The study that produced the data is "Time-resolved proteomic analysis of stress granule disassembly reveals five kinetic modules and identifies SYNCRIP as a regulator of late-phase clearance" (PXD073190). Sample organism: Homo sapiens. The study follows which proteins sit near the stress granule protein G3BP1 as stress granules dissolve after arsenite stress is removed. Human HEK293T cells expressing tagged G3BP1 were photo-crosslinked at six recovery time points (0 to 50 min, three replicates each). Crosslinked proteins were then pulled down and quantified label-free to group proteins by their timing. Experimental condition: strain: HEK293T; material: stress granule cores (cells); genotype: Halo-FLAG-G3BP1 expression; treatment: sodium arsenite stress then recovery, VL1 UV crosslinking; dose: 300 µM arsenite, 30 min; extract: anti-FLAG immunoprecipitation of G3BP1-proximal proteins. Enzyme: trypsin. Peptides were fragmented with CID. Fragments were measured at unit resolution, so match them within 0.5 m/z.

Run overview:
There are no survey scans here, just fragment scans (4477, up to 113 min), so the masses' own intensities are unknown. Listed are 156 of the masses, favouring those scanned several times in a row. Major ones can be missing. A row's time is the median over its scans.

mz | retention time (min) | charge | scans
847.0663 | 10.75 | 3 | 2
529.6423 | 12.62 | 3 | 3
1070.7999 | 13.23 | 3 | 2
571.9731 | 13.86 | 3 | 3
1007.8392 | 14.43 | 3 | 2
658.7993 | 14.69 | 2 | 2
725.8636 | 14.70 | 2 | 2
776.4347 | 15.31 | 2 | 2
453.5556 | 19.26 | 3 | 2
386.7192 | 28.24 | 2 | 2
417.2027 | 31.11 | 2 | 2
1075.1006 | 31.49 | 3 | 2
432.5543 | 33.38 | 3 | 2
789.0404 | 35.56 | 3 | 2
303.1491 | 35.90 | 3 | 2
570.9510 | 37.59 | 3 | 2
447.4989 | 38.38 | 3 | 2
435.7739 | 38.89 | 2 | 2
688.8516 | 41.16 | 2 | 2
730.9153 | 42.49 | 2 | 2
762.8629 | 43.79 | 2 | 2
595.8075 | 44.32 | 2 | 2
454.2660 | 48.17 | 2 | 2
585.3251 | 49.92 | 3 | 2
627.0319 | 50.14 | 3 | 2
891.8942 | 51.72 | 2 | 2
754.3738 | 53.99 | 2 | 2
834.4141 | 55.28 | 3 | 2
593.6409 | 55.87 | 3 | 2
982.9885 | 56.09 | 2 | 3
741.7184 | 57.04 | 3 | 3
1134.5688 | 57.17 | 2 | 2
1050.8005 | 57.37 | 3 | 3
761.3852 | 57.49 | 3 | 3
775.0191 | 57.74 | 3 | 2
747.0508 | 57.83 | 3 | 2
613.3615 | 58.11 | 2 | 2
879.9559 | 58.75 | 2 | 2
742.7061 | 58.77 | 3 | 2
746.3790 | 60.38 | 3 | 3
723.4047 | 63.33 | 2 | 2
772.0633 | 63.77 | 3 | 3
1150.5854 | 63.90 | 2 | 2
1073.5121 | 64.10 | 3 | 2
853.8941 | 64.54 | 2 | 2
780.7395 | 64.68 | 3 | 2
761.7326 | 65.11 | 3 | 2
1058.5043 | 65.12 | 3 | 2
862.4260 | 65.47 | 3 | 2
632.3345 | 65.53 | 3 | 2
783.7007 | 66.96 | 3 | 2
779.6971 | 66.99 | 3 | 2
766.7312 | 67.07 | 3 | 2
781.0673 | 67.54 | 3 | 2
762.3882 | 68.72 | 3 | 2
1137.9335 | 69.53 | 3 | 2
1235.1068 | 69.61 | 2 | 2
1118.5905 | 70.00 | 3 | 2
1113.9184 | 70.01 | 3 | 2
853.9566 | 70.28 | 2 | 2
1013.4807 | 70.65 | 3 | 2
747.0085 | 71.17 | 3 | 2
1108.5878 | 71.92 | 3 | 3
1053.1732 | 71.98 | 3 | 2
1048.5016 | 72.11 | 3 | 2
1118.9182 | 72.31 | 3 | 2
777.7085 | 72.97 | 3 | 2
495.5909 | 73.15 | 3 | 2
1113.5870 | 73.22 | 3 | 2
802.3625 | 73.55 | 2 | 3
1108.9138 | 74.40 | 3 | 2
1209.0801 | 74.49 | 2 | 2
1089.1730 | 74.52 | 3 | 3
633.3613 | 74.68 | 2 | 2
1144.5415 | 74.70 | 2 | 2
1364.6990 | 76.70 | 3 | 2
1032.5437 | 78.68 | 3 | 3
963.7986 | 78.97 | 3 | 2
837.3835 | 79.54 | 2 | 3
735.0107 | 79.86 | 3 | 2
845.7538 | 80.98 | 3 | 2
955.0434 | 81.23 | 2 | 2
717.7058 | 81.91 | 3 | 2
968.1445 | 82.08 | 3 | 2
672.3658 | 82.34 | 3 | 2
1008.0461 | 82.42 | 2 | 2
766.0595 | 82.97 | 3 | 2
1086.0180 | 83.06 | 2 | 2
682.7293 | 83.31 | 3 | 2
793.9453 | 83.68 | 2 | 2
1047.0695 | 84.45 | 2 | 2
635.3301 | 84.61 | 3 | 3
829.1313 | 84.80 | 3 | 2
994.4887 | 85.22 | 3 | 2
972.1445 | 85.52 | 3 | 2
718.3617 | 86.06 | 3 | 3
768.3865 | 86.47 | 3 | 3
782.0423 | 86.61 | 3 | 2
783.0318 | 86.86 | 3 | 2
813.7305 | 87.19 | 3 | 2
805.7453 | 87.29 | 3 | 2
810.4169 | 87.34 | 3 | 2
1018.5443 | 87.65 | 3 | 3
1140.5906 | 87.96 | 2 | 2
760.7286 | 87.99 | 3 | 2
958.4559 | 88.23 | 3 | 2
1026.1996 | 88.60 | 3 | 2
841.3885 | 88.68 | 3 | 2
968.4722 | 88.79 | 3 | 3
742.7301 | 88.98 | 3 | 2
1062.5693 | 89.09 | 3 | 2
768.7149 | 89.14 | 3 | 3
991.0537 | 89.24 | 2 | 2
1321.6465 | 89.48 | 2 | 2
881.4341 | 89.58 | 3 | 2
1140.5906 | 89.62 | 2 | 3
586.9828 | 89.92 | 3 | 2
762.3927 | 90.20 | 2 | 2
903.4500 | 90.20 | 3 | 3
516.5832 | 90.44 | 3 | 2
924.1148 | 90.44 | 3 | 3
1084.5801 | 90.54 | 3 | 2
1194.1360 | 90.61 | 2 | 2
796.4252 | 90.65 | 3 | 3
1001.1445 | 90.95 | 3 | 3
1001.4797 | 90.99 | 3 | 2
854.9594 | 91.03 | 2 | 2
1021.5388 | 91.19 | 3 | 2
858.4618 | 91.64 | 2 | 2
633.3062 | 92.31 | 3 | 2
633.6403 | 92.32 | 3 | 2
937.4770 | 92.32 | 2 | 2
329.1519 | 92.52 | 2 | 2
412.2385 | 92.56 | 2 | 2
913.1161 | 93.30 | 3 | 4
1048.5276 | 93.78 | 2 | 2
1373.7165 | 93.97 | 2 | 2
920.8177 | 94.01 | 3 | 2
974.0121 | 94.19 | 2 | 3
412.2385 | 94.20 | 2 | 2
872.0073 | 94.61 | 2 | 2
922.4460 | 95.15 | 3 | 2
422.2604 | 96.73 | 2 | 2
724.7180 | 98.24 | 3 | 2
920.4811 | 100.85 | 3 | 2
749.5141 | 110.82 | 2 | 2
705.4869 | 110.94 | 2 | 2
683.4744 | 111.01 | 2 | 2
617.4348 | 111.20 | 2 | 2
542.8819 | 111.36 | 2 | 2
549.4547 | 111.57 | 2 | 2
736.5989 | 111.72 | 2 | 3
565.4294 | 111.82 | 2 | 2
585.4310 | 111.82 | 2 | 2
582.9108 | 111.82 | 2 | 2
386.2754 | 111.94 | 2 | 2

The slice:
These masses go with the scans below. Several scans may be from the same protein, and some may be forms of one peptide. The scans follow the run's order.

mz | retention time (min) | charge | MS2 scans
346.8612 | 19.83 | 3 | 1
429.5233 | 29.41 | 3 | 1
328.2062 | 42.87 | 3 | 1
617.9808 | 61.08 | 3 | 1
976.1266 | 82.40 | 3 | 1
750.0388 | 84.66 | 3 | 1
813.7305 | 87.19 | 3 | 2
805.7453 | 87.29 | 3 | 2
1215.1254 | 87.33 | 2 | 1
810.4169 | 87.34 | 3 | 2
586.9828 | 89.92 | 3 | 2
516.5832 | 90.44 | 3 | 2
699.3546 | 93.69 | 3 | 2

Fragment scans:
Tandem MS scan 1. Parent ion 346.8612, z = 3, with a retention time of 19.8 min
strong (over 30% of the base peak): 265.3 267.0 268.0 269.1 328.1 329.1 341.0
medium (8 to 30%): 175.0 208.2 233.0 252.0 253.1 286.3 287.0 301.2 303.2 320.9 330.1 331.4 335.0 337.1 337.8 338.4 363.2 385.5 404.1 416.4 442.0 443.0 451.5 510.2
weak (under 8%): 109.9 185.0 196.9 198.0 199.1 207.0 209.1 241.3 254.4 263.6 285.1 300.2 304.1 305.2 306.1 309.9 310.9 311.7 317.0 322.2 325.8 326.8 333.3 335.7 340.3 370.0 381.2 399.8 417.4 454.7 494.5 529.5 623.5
Possible identities:
1. HNEELLKR - 99%
From: Structural maintenance of chromosomes protein 6 (SMC6, Q96SB8)
Peak labels:
y1+	175.0
y2+	303.2
y3+	416.4
y4+	529.5
y4++	265.3
y7++	451.5
b2+	252.0
b3+	381.2
b4+	510.2
y2-NH3+	286.3
parent-H2O+++	341.0

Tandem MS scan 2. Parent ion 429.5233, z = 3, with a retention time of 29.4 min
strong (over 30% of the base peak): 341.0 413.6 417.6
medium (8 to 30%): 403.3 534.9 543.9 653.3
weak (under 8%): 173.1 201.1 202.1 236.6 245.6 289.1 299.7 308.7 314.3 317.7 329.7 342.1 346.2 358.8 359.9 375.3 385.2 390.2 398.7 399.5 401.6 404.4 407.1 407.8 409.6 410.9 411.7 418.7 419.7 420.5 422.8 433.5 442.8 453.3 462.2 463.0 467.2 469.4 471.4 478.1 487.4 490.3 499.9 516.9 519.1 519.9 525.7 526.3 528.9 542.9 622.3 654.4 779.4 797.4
Possible identities:
1. SLLEGEGSSGGGGR with an aluminium ion in place of three protons (+23.958 Da) (unlocalised) - 90%
From: Keratin, type I cytoskeletal 10 (KRT10, P13645) (or a close relative), a common contaminant
Peak labels:
y4+	346.2
y5+	403.3
y6+	490.3
y8++	317.7
y11++	487.4
y12++	543.9
b2+	201.1
b6+	653.3
b9++	442.8
y10-H2O++	413.6
y12-H2O++	534.9
a2+	173.1
y5+ iso1	404.4
b6+ iso1	654.4

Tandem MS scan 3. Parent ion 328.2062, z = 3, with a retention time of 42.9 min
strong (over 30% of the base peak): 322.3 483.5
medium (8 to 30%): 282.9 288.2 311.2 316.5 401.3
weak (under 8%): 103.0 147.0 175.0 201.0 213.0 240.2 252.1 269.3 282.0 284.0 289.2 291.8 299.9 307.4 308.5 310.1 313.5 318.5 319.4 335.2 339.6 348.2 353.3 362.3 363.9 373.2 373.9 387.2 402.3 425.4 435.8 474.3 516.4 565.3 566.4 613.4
Possible identities:
1. QKLPDLLR - 99%
From: CCR4-NOT transcription complex subunit 1 (CNOT1, A5YKK6)
Peak labels:
y1+	175.0
y2+	288.2
y3+	401.3
y4+	516.4
y5+	613.4
b5++	291.8
b3-NH3+	353.3
b5-NH3+	565.3
b5-H2O++	282.9
parent-H2O+++	322.3
y3+ iso1	402.3
b5-NH3+ iso1	566.4

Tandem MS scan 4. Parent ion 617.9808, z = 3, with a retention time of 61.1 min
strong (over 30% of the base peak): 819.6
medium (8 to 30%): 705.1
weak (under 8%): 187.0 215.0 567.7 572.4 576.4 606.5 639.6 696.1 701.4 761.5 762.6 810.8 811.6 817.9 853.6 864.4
Possible identities:
1. TLNDMRQEYEQLIAK - 99%
From: Keratin, type I cytoskeletal 9 (KRT9, P35527) (or a close relative), a common contaminant
Peak labels:
y6+	701.4
y7+	864.4
y10++	639.6
y12++	762.6
y13++	819.6
b2+	215.0
a2+	187.0
y11++ or b11++	705.1

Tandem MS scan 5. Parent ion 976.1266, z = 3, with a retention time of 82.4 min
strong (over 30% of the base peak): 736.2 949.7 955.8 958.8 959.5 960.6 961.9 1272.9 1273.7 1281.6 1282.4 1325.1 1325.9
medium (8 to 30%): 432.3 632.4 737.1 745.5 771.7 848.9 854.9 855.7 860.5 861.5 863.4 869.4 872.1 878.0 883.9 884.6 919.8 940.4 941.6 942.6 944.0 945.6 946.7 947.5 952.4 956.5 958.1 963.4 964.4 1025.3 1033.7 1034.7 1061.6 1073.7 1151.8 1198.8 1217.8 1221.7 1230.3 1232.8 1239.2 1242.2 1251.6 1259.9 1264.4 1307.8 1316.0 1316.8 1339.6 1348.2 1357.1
Possible identities:
1. NYSPYYNTIDDLKDQIVDLTVGNNK plus an aluminium ion in place of three protons (+23.958 Da), site not determined - 90%
From: Keratin, type I cytoskeletal 9 (KRT9, P35527) (or a close relative), a common contaminant
Peak labels:
y4+	432.3
y6+	632.4
y7+	745.5
y8+	860.5
y9+	959.5
y20++	1151.8
y22++	1281.6
y23++	1325.1
b20++	1198.8
y9-H2O+	941.6
b14-H2O++ or y22+++	854.9
y8+ iso1	861.5
y9-H2O+ iso1	942.6
y9+ iso1	960.6

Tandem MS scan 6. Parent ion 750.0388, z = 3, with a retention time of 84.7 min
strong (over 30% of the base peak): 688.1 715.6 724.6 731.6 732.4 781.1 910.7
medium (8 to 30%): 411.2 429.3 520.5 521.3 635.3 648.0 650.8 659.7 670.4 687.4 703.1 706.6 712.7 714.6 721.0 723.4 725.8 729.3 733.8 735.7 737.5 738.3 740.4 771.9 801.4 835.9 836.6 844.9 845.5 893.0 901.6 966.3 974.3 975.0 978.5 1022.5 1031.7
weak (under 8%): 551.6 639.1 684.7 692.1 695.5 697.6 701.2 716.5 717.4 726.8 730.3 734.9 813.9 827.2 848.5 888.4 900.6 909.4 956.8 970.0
Possible identities:
1. ADLEMQIESLTEELAYLKK and an aluminium ion in place of three protons (+23.958 Da), position not fixed by the fragments - 90%
From: Keratin, type I cytoskeletal 10 (KRT10, P13645) (or a close relative), a common contaminant
Peak labels:
y11++	648.0
y12++	724.6
y13++	781.1
y14++	844.9
y15++	910.7
y16++	975.0
y17++	1031.7
b4+	429.3
b7+	801.4
b14++	813.9
y6-H2O+	717.4
y12-H2O++	715.6
b4-H2O+	411.2
b6+ or y17+++	688.1

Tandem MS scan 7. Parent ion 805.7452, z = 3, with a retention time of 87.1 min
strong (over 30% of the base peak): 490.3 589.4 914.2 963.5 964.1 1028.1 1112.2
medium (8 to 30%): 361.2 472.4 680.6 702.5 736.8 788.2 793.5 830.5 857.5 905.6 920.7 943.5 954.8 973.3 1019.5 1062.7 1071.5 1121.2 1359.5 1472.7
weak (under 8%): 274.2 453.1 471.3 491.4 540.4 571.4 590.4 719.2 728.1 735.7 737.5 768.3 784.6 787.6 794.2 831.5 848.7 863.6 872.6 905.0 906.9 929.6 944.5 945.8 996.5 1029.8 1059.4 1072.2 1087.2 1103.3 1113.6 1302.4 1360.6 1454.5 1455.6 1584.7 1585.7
Possible identities:
1. ELDLSNNC(cam)LGDAGILQLVESVR - 99%
From: Ribonuclease inhibitor (RNH1, P13489)
Peak labels:
y2+	274.2
y3+	361.2
y4+	490.3
y5+	589.4
y6+	702.5
y7+	830.5
y8+	943.5
y10+	1113.6
y14++	735.7
y16++	872.6
y17++	929.6
y18++	973.3
y19++	1029.8
y20++	1087.2
b4+	471.3
b9+	1059.4
b13+	1359.5
b13++	680.6
b14+	1472.7
b14++	736.8
b15+	1585.7
b15++	793.5
b16++	857.5
b17++	914.2
b18++	963.5
b19++	1028.1
b20++	1071.5
b21++	1121.2
y5-H2O+	571.4
y16-H2O++	863.6
y17-H2O++	920.7
b5-H2O+	540.4
b7-H2O+	768.3
b14-H2O++	728.1
b17-H2O++	905.0
b20-H2O++	1062.7
b21-H2O++	1112.2
y8++ or y4-H2O+	472.4
b19-H2O++ or b19-NH3++	1019.5
y4+ iso1	491.4
y5+ iso1	590.4
y7+ iso1	831.5
y8+ iso1	944.5
b13+ iso1	1360.6

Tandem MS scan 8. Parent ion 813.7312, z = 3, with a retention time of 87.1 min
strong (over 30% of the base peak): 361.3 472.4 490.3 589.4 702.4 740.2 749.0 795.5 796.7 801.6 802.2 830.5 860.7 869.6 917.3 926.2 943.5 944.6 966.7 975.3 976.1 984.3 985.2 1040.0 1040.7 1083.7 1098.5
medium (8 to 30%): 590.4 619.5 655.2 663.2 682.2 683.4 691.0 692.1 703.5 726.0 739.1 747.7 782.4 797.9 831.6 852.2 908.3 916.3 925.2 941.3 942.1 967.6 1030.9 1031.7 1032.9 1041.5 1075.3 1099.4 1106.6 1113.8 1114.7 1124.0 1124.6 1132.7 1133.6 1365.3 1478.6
Compared with scan 7, the neutral mass is about 23.96 Da heavier. Recurring here: that scan's y3+, y4+, y5+, y6+, y7+, y8+ and y10+. Moved by the same mass, divided by the ion's charge: scan 7's b14++ to 749.0, b16++ to 869.6, b17++ to 926.2, b18++ to 975.3, b19++ to 1040.0.
Possible identities:
1. ELDLSNNC(cam)LGDAGILQLVESVR with an aluminium ion in place of three protons (+23.958 Da); the site is not settled - 90%
From: Ribonuclease inhibitor (RNH1, P13489)
Peak labels:
y3+	361.3
y4+	490.3
y5+	589.4
y6+	702.4
y7+	830.5
y8+	943.5
y8++	472.4
y10+	1113.8
y13++	691.0
y14++	747.7
y17++	941.3
y18++	985.2
b14++	749.0
b16++	869.6
b17++	926.2
b18++	975.3
b19++	1040.0
b20++	1083.7
b15-H2O++	796.7
b16-H2O++	860.7
b18-H2O++	966.7
y5+ iso1	590.4
y6+ iso1	703.5
y7+ iso1	831.6
y8+ iso1	944.6
y10+ iso1	1114.7

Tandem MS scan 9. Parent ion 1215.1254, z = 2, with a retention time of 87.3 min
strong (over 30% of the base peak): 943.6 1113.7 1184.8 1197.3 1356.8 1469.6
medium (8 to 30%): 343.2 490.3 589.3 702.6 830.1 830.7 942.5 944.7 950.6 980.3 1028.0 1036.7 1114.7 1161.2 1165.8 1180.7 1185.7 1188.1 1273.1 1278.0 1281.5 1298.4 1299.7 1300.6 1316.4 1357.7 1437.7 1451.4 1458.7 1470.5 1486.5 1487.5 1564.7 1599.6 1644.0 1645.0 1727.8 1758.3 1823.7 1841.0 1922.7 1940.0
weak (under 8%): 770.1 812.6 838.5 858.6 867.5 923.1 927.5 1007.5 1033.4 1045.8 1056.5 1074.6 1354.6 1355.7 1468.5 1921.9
Against scan 7, the neutral mass is about 14.02 Da heavier. The peaks in common include that scan's y4+, y5+, y6+, y7+, y8+ and y10+. Moved by the same mass, divided by the ion's charge: scan 7's b14+ to 1486.5, b15+ to 1599.6, y18++ to 980.3, y19++ to 1036.7.
Possible identities:
1. ELDLSNNC(pam)LGDAGILQLVESVR - 75%
From: Ribonuclease inhibitor (RNH1, P13489), if the peptide is right
Peak labels:
y4+	490.3
y5+	589.3
y6+	702.6
y7+	830.7
y8+	943.6
y10+	1113.7
y11+	1184.8
y13+	1356.8
y14+	1469.6
y15+	1644.0
y18++	980.3
y19++	1036.7
b12+	1316.4
b14+	1486.5
b15+	1599.6
b16+	1727.8
b17+	1841.0
b18+	1940.0
y3-H2O+	343.2
y7-H2O+	812.6
y17-H2O++	927.5
b8-H2O+	942.5
b9-NH3+	1056.5
b14-H2O+	1468.5
b18-H2O+	1921.9
a14+	1458.7
y8+ iso1	944.7
y10+ iso1	1114.7
y11+ iso1	1185.7
y13+ iso1	1357.7
y14+ iso1	1470.5
b14+ iso1	1487.5
y15+ iso1	1645.0

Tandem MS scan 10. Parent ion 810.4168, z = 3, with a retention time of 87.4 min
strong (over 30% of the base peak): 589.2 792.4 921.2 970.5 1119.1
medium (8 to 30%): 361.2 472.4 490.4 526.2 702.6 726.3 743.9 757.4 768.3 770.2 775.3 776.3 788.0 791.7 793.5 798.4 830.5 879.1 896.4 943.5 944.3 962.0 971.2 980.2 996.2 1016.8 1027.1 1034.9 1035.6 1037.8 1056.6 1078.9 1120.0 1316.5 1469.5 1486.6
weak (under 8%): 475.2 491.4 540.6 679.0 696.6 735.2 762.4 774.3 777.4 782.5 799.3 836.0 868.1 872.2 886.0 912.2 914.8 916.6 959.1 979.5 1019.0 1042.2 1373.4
Possible identities: unidentified

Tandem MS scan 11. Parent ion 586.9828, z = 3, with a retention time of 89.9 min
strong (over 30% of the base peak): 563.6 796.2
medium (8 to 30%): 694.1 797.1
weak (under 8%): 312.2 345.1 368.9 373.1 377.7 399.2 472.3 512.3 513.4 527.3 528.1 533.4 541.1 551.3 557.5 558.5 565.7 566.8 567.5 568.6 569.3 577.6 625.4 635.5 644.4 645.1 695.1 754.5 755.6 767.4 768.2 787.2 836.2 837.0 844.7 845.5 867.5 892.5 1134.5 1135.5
Possible identities:
1. APGFVYAWLELISHR - 99%
From: CCR4-NOT transcription complex subunit 1 (CNOT1, A5YKK6)
Peak labels:
y3+	399.2
y4+	512.3
y5+	625.4
y6+	754.5
y7+	867.5
y10++	644.4
y11++	694.1
y12++	767.4
y13++	796.2
y14++	844.7
y14+++	563.6
b8+	892.5
y4+ iso1	513.4
y6+ iso1	755.6

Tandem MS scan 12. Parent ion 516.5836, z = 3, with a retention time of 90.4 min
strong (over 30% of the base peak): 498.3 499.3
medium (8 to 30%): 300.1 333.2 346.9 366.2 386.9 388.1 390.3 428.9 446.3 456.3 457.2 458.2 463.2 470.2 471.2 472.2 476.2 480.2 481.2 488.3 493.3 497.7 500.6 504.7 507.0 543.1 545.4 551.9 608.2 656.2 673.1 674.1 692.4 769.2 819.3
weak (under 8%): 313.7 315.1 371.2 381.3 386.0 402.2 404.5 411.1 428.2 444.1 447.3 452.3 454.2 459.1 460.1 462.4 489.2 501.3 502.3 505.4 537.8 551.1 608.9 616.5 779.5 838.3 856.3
Possible identities:
1. SNLMDAISFVLGEK with an aluminium ion in place of three protons (+23.958 Da) (unlocalised) - 90%
From: Structural maintenance of chromosomes protein 1A (SMC1A, Q14683)
Peak labels:
y3+	333.2
y4+	446.3
y5+	545.4
y6+	692.4
y6++	346.9
y7+	779.5
y7++	390.3
y12++	674.1
b6+	656.2
b8++	428.9
b9++	502.3
b9-H2O++	493.3
y10++ or b10++	551.9
b11++ or y11-H2O++	608.2
y4+ iso1	447.3

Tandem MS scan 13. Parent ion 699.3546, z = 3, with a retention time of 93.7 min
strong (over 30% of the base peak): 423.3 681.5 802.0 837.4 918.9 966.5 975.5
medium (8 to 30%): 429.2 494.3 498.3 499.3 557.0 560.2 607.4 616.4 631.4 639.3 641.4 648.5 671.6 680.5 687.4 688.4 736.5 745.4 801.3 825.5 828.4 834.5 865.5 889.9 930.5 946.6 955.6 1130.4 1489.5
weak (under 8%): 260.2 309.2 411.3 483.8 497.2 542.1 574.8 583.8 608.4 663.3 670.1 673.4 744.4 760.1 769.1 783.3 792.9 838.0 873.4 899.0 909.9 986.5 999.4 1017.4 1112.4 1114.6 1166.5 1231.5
Against scan 6, the neutral mass is about 152.05 Da lighter. Recurring here: scan 6's b4+ and b7+. Shifted by that mass, divided by the ion's charge: that scan's y12++ to 648.5 (y11++ here), y14++ to 769.1 (y13++ here), y15++ to 834.5 (y14++ here), y16++ to 899.0 (y15++ here), y17++ to 955.6 (y16++ here).
Possible identities:
1. ADLEMQIESLTEELAYLK - 99%
From: Keratin, type I cytoskeletal 10 (KRT10, P13645) (or a close relative), a common contaminant
Peak labels:
y2+	260.2
y3+	423.3
y4+	494.3
y5+	607.4
y6+	736.5
y7+	865.5
y8+	966.5
y8++	483.8
y10+	1166.5
y10++	583.8
y11++	648.5
y13++	769.1
y14++	834.5
y15++	899.0
y16++	955.6
b4+	429.2
b5+	560.2
b7+	801.3
b8+	930.5
b9+	1017.4
b10+	1130.4
b11+	1231.5
b11++	616.4
b13++	745.4
b14++	802.0
b15++	837.4
b16++	918.9
b17++	975.5
y10-H2O++	574.8
y11-H2O++	639.3
y13-H2O++	760.1
y14-H2O++	825.5
y16-H2O++	946.6
b4-H2O+	411.3
b7-H2O+	783.3
b10-H2O++	557.0
b14-H2O++	792.9
b15-H2O++	828.4
b16-H2O++	909.9
y5+ iso1	608.4

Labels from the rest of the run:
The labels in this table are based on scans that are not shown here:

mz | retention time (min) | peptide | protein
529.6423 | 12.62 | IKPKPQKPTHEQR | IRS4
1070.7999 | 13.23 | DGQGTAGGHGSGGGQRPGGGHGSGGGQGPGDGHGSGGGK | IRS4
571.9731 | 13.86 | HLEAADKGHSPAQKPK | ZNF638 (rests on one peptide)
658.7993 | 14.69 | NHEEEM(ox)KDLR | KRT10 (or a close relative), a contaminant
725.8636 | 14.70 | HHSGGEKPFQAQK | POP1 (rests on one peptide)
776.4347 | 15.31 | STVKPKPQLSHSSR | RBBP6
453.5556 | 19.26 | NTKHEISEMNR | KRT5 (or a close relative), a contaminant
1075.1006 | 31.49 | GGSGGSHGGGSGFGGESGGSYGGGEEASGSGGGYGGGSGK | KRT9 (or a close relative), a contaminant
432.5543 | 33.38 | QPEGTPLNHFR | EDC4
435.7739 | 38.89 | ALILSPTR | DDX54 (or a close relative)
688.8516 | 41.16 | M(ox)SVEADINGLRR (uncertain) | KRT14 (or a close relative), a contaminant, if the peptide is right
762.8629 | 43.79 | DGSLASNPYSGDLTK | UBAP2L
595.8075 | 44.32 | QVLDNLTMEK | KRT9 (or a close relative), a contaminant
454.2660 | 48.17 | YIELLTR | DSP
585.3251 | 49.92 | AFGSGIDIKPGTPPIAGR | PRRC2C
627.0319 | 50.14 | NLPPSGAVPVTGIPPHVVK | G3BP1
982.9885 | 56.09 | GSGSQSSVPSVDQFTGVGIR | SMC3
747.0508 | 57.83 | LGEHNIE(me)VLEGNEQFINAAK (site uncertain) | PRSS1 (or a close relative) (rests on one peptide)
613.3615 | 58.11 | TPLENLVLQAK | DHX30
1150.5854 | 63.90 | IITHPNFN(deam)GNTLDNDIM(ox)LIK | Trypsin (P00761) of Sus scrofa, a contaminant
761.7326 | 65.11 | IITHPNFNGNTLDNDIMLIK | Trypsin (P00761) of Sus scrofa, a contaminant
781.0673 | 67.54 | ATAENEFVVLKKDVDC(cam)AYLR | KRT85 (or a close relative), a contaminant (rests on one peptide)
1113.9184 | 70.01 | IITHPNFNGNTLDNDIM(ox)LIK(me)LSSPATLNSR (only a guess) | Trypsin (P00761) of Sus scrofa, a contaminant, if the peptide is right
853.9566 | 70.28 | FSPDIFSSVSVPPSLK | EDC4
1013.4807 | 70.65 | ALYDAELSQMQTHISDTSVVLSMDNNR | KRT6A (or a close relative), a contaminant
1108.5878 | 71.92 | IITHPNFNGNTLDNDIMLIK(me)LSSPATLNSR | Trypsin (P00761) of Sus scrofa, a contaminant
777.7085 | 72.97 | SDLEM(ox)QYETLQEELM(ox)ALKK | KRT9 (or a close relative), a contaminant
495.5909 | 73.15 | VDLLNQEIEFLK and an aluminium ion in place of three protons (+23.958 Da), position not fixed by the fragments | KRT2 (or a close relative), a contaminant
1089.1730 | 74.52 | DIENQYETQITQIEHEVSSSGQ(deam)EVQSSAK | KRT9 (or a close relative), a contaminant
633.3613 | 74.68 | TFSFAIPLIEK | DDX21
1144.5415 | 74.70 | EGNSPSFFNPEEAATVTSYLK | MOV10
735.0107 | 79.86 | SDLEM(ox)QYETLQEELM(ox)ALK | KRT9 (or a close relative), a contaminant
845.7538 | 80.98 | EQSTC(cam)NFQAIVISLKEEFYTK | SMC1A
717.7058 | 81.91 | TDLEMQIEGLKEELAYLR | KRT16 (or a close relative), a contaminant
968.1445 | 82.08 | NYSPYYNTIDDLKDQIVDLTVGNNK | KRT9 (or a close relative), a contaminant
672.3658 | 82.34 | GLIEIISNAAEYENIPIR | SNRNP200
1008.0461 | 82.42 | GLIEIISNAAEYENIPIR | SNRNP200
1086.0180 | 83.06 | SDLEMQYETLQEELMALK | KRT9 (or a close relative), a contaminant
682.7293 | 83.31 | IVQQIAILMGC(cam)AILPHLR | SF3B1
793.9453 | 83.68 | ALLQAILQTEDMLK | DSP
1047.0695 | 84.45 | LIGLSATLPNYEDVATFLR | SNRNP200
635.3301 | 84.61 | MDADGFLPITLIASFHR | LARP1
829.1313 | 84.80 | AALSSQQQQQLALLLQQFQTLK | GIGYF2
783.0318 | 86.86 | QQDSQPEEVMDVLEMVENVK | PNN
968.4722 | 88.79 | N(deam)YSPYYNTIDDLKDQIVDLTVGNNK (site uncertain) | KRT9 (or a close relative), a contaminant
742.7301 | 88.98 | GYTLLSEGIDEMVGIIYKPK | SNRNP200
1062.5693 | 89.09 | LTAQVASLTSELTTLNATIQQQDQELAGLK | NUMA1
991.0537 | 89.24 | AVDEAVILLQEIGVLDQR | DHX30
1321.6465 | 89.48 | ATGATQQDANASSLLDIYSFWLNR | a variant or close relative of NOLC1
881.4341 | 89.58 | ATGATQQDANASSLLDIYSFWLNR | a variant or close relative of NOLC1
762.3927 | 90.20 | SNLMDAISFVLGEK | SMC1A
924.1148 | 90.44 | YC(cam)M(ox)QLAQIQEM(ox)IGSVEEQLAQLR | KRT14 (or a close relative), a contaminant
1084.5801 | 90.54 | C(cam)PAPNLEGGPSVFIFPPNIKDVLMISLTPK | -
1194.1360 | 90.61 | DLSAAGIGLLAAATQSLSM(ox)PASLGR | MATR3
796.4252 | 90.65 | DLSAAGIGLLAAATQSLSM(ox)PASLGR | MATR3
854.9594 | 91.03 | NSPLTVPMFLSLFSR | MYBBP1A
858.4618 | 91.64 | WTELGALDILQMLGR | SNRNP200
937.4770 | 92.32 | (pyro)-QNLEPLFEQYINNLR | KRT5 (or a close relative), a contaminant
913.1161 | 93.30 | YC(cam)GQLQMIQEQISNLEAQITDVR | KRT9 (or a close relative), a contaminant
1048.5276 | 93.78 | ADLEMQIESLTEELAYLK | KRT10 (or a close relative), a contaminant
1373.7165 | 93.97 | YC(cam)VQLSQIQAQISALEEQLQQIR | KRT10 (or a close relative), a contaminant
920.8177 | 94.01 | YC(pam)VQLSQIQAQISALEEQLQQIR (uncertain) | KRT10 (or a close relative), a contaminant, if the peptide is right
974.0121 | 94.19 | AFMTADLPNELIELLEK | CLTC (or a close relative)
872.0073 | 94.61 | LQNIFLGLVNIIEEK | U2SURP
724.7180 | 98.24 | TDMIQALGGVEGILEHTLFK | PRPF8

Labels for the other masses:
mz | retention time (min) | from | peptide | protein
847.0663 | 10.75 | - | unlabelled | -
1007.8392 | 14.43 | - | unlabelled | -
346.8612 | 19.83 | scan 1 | HNEELLKR | SMC6
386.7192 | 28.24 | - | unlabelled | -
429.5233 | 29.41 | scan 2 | SLLEGEGSSGGGGR + an aluminium ion in place of three protons (+23.958 Da) (site open) | KRT10 (or a close relative), a contaminant
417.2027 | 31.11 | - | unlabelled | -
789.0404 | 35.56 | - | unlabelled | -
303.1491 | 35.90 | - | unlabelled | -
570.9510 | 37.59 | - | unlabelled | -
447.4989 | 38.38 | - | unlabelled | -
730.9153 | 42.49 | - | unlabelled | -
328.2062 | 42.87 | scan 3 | QKLPDLLR | CNOT1
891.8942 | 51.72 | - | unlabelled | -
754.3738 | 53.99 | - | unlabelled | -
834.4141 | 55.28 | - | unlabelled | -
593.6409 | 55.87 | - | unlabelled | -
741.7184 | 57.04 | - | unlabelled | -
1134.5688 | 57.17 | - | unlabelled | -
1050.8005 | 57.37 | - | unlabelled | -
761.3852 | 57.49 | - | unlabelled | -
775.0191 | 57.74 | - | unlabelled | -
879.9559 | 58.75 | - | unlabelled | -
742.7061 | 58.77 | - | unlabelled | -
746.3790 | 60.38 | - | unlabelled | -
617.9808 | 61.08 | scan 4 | TLNDMRQEYEQLIAK | KRT9 (or a close relative), a contaminant
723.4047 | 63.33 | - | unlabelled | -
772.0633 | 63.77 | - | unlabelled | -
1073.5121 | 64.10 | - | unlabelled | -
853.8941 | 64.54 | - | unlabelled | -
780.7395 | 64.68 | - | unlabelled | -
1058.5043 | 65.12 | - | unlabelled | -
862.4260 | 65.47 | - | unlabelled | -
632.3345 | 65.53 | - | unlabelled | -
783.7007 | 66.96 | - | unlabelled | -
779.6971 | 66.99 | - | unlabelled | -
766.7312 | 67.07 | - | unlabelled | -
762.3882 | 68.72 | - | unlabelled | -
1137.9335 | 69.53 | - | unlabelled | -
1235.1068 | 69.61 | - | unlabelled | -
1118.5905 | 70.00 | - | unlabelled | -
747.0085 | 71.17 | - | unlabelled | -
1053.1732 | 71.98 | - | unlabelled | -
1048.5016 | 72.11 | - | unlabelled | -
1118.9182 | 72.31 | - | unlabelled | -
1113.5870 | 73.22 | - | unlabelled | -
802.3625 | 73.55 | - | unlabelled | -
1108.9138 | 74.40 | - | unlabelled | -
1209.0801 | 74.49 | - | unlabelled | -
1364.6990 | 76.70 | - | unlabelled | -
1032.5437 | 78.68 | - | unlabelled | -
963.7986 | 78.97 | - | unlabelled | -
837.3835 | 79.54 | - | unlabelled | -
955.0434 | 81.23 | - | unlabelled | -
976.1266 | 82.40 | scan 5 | NYSPYYNTIDDLKDQIVDLTVGNNK and an aluminium ion in place of three protons (+23.958 Da), position not fixed by the fragments | KRT9 (or a close relative), a contaminant
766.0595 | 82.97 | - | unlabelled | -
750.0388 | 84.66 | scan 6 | ADLEMQIESLTEELAYLKK, carrying an aluminium ion in place of three protons (+23.958 Da) at an undetermined site | KRT10 (or a close relative), a contaminant
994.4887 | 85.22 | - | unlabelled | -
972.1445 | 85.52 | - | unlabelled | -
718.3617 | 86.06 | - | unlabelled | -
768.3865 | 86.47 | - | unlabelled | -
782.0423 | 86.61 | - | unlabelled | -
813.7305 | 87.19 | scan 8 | ELDLSNNC(cam)LGDAGILQLVESVR, carrying an aluminium ion in place of three protons (+23.958 Da) at an undetermined site | RNH1
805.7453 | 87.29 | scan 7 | ELDLSNNC(cam)LGDAGILQLVESVR | RNH1
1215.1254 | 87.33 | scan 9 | ELDLSNNC(pam)LGDAGILQLVESVR (uncertain) | RNH1, if the peptide is right
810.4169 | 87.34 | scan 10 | unlabelled | -
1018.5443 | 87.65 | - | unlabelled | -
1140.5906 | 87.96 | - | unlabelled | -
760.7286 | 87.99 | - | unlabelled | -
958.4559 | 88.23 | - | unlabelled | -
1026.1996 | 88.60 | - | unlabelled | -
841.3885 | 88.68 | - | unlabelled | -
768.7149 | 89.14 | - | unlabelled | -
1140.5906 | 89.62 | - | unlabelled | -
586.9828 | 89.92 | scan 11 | APGFVYAWLELISHR | CNOT1
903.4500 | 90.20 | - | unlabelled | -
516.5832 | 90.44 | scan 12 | SNLMDAISFVLGEK, carrying an aluminium ion in place of three protons (+23.958 Da) at an undetermined site | SMC1A
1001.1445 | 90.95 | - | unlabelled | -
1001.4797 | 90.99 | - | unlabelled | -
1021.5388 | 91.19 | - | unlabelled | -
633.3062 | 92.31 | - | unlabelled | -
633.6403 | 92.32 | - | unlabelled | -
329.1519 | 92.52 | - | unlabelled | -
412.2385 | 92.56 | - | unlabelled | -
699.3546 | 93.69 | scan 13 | ADLEMQIESLTEELAYLK | KRT10 (or a close relative), a contaminant
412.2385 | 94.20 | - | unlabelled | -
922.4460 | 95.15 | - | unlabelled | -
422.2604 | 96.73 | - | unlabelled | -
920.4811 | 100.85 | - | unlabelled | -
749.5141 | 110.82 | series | likely a PEG-type polymer or detergent, in a series 44.026 Da apart in neutral mass | -
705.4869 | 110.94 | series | likely a PEG-type polymer or detergent, in a series 44.026 Da apart in neutral mass | -
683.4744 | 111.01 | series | likely a PEG-type polymer or detergent, in a series 44.026 Da apart in neutral mass | -
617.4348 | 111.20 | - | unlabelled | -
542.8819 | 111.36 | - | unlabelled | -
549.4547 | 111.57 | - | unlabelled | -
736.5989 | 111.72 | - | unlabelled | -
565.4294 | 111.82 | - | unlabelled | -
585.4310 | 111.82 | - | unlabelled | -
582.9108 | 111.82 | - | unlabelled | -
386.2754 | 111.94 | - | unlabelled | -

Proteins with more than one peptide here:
- Scans 2, 6 and 13: 3 peptides of Keratin, type I cytoskeletal 10 (KRT10, P13645), a common contaminant. These scans cover residues 267-285 and 451-464 of its 584 residues.
- Scans 3 and 11: 2 peptides of CCR4-NOT transcription complex subunit 1 (CNOT1, A5YKK6). These scans cover residues 151-158 and 2031-2045 of its 2376 residues.
- Scans 4 and 5: 2 peptides of Keratin, type I cytoskeletal 9 (KRT9, P35527), a common contaminant. These scans cover residues 200-224 and 322-336 of its 623 residues.